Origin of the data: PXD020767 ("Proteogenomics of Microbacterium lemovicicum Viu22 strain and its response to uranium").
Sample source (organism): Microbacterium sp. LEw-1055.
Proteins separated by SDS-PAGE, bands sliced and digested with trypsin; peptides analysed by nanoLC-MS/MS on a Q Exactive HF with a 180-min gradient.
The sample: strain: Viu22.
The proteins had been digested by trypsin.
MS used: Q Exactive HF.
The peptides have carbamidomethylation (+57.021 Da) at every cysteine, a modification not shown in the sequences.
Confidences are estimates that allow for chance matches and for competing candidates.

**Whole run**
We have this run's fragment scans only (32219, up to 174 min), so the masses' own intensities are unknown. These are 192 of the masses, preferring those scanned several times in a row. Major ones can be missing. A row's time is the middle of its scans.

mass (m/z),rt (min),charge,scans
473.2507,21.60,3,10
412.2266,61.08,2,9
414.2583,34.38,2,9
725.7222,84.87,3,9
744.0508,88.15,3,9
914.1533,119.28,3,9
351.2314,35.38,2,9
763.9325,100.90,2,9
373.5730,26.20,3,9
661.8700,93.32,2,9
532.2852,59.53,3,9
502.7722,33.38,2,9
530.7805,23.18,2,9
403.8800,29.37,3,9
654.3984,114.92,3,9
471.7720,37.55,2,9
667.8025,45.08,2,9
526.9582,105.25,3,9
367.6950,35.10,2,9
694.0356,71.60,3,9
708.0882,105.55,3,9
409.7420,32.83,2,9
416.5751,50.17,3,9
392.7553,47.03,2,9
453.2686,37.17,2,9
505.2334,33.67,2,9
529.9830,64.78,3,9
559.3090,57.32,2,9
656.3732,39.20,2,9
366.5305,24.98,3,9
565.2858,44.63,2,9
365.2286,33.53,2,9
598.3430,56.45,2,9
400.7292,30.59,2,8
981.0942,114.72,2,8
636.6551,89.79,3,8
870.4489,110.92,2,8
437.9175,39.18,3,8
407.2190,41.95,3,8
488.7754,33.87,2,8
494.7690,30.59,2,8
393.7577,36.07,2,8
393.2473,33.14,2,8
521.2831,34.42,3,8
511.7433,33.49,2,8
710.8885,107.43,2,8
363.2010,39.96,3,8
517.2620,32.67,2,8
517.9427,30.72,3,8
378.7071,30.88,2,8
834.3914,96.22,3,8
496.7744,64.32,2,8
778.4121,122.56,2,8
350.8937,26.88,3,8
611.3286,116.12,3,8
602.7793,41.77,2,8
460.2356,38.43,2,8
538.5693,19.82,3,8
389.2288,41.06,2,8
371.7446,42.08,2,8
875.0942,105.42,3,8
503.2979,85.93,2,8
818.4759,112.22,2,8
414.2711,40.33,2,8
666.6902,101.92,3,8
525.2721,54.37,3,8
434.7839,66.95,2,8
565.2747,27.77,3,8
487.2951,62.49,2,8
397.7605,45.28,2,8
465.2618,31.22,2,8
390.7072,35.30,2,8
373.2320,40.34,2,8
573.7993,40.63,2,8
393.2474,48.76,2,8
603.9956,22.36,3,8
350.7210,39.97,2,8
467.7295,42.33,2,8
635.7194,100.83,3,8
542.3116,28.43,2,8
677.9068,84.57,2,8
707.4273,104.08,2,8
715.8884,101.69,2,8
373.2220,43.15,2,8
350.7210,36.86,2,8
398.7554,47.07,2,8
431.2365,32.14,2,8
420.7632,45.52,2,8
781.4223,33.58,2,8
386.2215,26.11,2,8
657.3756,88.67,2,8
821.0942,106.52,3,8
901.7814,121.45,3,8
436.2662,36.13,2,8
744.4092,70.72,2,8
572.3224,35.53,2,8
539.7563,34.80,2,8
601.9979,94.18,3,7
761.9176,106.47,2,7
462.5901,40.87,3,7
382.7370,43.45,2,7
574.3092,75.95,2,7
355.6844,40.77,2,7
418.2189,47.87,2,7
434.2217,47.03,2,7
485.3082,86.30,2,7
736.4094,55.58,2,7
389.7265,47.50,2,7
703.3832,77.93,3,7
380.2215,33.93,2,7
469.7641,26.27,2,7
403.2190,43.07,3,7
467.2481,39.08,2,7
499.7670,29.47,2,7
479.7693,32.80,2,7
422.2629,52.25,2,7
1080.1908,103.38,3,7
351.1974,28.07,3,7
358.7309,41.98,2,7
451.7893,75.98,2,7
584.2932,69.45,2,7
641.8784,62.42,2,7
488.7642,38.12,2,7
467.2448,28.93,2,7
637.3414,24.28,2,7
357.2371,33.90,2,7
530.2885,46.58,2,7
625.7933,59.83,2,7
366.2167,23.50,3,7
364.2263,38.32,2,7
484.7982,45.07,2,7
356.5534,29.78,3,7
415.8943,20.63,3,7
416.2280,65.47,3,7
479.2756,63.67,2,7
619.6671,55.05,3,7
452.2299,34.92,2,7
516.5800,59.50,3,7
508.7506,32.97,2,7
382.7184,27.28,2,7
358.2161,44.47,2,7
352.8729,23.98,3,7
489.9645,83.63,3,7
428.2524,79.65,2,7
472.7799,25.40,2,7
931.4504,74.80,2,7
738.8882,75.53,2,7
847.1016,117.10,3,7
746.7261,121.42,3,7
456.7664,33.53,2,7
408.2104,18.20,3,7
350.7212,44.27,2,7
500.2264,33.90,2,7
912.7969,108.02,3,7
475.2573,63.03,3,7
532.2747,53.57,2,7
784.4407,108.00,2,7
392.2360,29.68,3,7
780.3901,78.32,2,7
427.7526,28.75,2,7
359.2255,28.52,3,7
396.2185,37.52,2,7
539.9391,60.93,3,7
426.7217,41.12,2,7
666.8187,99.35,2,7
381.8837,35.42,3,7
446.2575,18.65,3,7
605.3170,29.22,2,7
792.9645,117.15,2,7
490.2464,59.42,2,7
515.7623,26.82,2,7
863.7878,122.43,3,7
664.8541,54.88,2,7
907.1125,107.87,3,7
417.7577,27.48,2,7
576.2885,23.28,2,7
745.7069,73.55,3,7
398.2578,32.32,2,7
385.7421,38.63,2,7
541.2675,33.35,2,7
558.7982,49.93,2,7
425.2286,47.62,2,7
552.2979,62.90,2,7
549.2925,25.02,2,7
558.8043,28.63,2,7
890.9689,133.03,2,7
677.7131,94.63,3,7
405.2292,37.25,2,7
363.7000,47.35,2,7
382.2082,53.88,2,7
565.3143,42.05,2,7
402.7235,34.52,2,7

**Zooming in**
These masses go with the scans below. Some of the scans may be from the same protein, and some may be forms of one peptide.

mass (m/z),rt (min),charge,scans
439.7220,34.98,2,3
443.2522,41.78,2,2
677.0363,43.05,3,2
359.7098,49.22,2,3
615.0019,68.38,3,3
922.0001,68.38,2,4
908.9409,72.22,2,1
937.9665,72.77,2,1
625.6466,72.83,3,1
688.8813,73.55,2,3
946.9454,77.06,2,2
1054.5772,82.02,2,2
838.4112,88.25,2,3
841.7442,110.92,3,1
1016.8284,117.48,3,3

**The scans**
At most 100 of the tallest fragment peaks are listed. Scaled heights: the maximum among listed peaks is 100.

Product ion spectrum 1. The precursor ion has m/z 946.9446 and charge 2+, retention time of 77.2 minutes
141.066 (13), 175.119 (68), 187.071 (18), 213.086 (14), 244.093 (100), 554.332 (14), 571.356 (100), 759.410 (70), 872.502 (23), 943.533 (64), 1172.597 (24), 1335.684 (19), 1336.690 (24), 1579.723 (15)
What each peak is: y1 (175.119) | y5 (571.356) | y7 (759.410) | y8 (872.502) | y9 (943.533) | y11 (1172.597) | y12 (1335.684) | b2 (187.071) | b3 (244.093) | y5-NH3 (554.332) | y12+i (1336.690)
Top candidate: ADGADQYNDALGMPTVVR 99%

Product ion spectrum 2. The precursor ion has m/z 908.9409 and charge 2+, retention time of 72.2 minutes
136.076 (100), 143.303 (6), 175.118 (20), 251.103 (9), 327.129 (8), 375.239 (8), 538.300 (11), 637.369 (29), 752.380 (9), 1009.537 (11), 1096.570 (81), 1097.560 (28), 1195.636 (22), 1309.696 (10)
What each peak is: y1 (175.118) | y3 (375.239) | y4 (538.300) | y5 (637.369) | y9 (1009.537) | y10 (1096.570) | y11 (1195.636) | y12 (1309.696) | internal YS (251.103) | Imm-Y (136.076)
Top candidate: GAYSENVSTGVDVYSLR 99%

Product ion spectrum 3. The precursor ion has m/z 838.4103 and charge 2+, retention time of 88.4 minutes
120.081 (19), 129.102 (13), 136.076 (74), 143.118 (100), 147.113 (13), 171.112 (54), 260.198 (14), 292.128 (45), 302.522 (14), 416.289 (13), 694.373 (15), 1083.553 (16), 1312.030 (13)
What each peak is: y1 (147.113) | y2 (260.198) | y4 (416.289) | y6 (694.373) | y9 (1083.553) | b2 (171.112) | y1-H2O (129.102) | a2 (143.118) | internal AGY (292.128) | Imm-F (120.081) | Imm-Y (136.076)
Top candidate: AVAGYMFQNYDGVLK 90%

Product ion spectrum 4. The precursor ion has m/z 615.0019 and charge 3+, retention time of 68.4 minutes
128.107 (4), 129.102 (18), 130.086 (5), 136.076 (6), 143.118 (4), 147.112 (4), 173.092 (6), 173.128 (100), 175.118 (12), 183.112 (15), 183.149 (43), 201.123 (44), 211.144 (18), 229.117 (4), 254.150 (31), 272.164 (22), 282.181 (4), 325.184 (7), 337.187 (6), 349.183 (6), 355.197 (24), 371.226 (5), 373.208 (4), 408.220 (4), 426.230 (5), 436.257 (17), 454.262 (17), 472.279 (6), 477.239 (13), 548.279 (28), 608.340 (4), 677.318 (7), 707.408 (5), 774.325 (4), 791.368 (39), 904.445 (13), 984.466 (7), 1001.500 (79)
What each peak is: y1 (175.118) | y3 (349.183) | y4 (477.239) | y5 (548.279) | y6 (677.318) | y7 (791.368) | y8 (904.445) | y9 (1001.500) | b2 (201.123) | b3 (272.164) | b4 (373.208) | b5 (472.279) | y7-NH3 (774.325) | y9-NH3 (984.466) | b2-H2O (183.112) | b3-H2O (254.150) | b4-H2O (355.197) | b5-H2O (454.262) | a2 (173.128) | internal AT (173.092) | internal PL-CO (183.149) | internal PL (211.144) | internal PLN (325.184) | internal VATV (371.226)
Top candidate: TVATVVTAVPLNEAQSSR 99%

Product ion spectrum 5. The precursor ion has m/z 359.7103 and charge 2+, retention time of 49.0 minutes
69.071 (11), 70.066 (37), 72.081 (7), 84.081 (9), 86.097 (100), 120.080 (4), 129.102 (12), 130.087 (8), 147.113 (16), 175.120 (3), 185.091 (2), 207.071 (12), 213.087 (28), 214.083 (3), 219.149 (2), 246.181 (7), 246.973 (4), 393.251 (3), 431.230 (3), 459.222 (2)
What each peak is: none
Top candidate: not identified

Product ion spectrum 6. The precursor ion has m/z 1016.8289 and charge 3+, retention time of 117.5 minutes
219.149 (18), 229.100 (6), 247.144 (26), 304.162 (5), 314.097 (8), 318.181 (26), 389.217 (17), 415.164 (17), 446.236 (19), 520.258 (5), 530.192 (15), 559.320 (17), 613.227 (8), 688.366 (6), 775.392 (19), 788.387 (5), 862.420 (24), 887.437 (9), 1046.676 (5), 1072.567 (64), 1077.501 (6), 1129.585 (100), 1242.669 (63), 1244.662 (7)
What each peak is: y2 (304.162) | y4 (446.236) | y5 (559.320) | y6 (688.366) | y7 (775.392) | y8 (862.420) | y10 (1072.567) | y11 (1129.585) | y12 (1242.669) | b2 (247.144) | b3 (318.181) | b4 (389.217) | b5 (520.258) | b12 (1077.501) | b10-H2O (887.437) | a2 (219.149) | internal PM (229.100) | internal DPMA (415.164) | internal PMADD (530.192)
Top candidate: FVAAMGGATVGDPMADDTVIGPLSSELAAER 90%

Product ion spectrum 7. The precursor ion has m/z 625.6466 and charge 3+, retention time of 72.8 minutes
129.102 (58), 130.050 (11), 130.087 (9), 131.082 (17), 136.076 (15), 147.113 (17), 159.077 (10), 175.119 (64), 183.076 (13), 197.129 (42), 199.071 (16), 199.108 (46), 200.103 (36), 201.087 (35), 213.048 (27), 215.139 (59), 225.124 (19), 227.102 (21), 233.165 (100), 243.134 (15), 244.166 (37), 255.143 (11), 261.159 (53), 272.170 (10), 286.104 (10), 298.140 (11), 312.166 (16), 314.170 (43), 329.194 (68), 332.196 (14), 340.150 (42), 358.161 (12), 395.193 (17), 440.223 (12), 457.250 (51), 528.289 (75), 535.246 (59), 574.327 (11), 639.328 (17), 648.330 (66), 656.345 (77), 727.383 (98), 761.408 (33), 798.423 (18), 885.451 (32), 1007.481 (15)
What each peak is: y1 (175.119) | y2 (272.170) | y3 (329.194) | y4 (457.250) | y5 (528.289) | y6 (656.345) | y7 (727.383) | y8 (798.423) | y9 (885.451) | b2 (261.159) | b3 (332.196) | b5 (574.327) | y2-NH3 (255.143) | y3-NH3 (312.166) | y4-NH3 (440.223) | a2 (233.165) | internal AS-CO (131.082) | internal AS (159.077) | internal AE-H2O (183.076) | internal AQ (200.103) | internal AE (201.087) | internal EL-CO (215.139) | internal EL-H2O (225.124) | internal EL (243.134) | internal LAE (314.170)
Top candidate: FLAELEASESAAQAQGPR 99%

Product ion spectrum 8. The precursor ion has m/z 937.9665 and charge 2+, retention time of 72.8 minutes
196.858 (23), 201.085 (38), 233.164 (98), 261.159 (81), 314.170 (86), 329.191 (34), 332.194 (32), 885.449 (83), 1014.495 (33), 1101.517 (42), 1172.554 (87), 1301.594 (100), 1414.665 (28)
The same neutral mass as scan 7, in a different charge state and at about the same time. Recurring here: that scan's b2, b3, y3 and y9.
What each peak is: y3 (329.191) | y9 (885.449) | y10 (1014.495) | y11 (1101.517) | y12 (1172.554) | y13 (1301.594) | y14 (1414.665) | b2 (261.159) | b3 (332.194) | a2 (233.164) | internal AE (201.085) | internal LAE (314.170)
Top candidate: FLAELEASESAAQAQGPR 99%

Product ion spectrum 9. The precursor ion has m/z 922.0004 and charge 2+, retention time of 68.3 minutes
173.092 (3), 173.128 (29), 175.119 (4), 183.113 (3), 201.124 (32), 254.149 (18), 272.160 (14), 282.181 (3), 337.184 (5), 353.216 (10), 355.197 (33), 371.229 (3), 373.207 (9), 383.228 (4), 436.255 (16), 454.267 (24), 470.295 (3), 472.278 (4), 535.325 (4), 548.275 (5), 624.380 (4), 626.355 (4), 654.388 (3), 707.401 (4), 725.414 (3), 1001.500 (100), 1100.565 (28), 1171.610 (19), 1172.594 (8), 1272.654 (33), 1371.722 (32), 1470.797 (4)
The same neutral mass as scan 4, in a different charge state and at about the same time. The peaks in common include that scan's b2, b3, b4, b5, y1, y5 and y9.
What each peak is: y1 (175.119) | y5 (548.275) | y9 (1001.500) | y10 (1100.565) | y11 (1171.610) | y12 (1272.654) | y13 (1371.722) | y14 (1470.797) | b2 (201.124) | b3 (272.160) | b4 (373.207) | b5 (472.278) | b2-H2O (183.113) | b3-H2O (254.149) | b4-H2O (355.197) | b5-H2O (454.267) | b7-H2O (654.388) | b8-H2O (725.414) | a2 (173.128) | internal AT (173.092) | internal VATV (371.229)
Top candidate: TVATVVTAVPLNEAQSSR 99%

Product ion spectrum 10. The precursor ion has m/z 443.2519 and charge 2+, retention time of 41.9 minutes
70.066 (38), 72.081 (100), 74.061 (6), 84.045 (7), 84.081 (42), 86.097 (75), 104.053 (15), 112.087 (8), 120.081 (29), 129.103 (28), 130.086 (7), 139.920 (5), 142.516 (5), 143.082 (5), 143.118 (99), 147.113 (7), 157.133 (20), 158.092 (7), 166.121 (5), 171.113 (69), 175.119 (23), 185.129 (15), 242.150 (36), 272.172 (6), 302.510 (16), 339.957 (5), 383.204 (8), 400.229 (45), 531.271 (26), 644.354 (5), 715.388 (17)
What each peak is: y1 (175.119) | y4 (400.229) | y5 (531.271) | y6 (644.354) | y7 (715.388) | b2 (171.113) | b3 (242.150) | y1-NH3 (158.092) | y4-NH3 (383.204) | a2 (143.118) | internal AL-CO (157.133) | internal AL (185.129) | Imm-P (70.066) | Imm-V (72.081) | Imm-L/I (86.097) | Imm-M (104.053) | Imm-R-NH3 (112.087)
Top candidate: AVALMPAGR 99%

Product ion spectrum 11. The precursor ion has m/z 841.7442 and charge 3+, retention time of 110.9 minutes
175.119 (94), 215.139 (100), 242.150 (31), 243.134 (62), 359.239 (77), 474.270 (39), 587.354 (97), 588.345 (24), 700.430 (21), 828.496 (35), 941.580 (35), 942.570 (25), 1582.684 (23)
What each peak is: y1 (175.119) | y3 (359.239) | y4 (474.270) | y5 (587.354) | y6 (700.430) | y7 (828.496) | y8 (941.580) | b2 (243.134) | a2 (215.139) | internal LQ (242.150)
Top candidate: IEDTDAARDSEESYLQLLDALR 90%

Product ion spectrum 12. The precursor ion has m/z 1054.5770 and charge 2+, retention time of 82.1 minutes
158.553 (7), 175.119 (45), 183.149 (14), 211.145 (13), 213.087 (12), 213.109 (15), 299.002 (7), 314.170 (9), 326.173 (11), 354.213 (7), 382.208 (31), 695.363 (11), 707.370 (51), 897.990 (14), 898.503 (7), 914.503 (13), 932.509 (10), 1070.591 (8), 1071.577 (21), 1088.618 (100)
What each peak is: y1 (175.119) | y11 (1088.618) | y18(2+) (897.990) | b3 (314.170) | b7 (695.363) | y11-H2O (1070.591) | y11-NH3 (1071.577) | internal PL-CO (183.149) | internal PL (211.145) | internal DP (213.087) | internal DPL (326.173) | internal PLGN (382.208)
Top candidate: VVDPLGNPIDGLGTVATTGRR 60%; or something else 40%

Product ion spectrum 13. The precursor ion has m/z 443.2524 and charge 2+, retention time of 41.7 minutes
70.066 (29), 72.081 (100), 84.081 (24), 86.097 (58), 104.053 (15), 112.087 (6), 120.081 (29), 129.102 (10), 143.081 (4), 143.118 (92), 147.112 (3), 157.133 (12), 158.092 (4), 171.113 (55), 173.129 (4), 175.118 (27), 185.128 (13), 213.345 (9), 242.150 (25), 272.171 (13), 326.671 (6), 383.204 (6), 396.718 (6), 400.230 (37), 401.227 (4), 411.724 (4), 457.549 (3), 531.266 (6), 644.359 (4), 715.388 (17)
Same precursor as scan 10 and at about the same time. Recurring here: scan 10's b2, b3, y1, y4, y5, y6 and y7.
What each peak is: y1 (175.118) | y4 (400.230) | y5 (531.266) | y6 (644.359) | y7 (715.388) | b2 (171.113) | b3 (242.150) | y1-NH3 (158.092) | y4-NH3 (383.204) | a2 (143.118) | internal AL-CO (157.133) | internal AL (185.128) | Imm-P (70.066) | Imm-V (72.081) | Imm-L/I (86.097) | Imm-M (104.053) | Imm-R-NH3 (112.087)
Top candidate: AVALMPAGR 99%

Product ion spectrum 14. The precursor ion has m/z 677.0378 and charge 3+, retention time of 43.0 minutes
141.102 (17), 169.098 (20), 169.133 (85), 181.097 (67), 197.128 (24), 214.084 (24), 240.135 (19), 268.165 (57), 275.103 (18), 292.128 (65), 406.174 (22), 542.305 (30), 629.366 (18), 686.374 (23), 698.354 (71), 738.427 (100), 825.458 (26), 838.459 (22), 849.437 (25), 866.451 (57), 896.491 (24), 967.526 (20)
What each peak is: y6 (542.305) | y8 (738.427) | y9 (825.458) | y10 (896.491) | y11 (967.526) | b8 (698.354) | b10 (866.451) | b10-NH3 (849.437) | a10 (838.459) | internal AP-CO (141.102) | internal AP (169.098) | internal PV-CO (169.133) | internal PV (197.128) | internal AAP (240.135) | internal APV (268.165)
Top candidate: RAAADAAAPAPVAASPVPAAAGR 90%

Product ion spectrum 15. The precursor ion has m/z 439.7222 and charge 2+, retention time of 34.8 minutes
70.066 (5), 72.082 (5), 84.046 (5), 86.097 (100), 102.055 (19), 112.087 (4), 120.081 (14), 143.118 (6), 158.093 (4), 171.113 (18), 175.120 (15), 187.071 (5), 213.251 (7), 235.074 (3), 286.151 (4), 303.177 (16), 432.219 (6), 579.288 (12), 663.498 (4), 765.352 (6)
What each peak is: y1 (175.120) | y3 (303.177) | y4 (432.219) | y5 (579.288) | y7 (765.352) | b2 (171.113) | y1-NH3 (158.093) | y3-NH3 (286.151) | a2 (143.118) | internal GE (187.071) | Imm-E-H2O (84.046) | Imm-L/I (86.097) | Imm-E (102.055) | Imm-R-NH3 (112.087) | Imm-F (120.081)
Top candidate: LGEFEAGR 99%

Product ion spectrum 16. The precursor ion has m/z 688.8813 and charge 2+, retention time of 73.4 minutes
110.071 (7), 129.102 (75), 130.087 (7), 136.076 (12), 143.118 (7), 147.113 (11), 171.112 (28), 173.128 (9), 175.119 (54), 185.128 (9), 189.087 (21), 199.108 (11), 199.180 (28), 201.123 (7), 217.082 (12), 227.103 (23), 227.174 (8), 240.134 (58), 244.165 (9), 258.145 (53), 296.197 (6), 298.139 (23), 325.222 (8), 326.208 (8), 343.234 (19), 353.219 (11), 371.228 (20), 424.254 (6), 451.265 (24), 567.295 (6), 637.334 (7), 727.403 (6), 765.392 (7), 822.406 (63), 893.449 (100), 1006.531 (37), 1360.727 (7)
What each peak is: y1 (175.119) | y3 (451.265) | y5 (637.334) | y6 (765.392) | y7 (822.406) | y8 (893.449) | y9 (1006.531) | b2 (171.112) | b3 (258.145) | b4 (371.228) | b3-H2O (240.134) | b4-H2O (353.219) | a2 (143.118) | a4 (343.234) | internal SL-CO (173.128) | internal LA (185.128) | internal LL-CO (199.180) | internal SL (201.123) | internal LL (227.174) | Imm-Y (136.076)
Top candidate: IGSLLAGQADYIR 99%

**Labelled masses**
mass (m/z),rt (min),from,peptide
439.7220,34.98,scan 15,LGEFEAGR
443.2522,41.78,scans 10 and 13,AVALMPAGR
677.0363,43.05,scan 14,RAAADAAAPAPVAASPVPAAAGR
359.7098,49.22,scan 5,unknown
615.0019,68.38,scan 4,TVATVVTAVPLNEAQSSR
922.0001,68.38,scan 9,TVATVVTAVPLNEAQSSR
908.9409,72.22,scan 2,GAYSENVSTGVDVYSLR
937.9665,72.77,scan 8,FLAELEASESAAQAQGPR
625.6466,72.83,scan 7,FLAELEASESAAQAQGPR
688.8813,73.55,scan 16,IGSLLAGQADYIR
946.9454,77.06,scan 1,ADGADQYNDALGMPTVVR
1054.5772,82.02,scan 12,VVDPLGNPIDGLGTVATTGRR (uncertain)
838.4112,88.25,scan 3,AVAGYMFQNYDGVLK
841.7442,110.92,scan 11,IEDTDAARDSEESYLQLLDALR
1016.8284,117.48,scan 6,FVAAMGGATVGDPMADDTVIGPLSSELAAER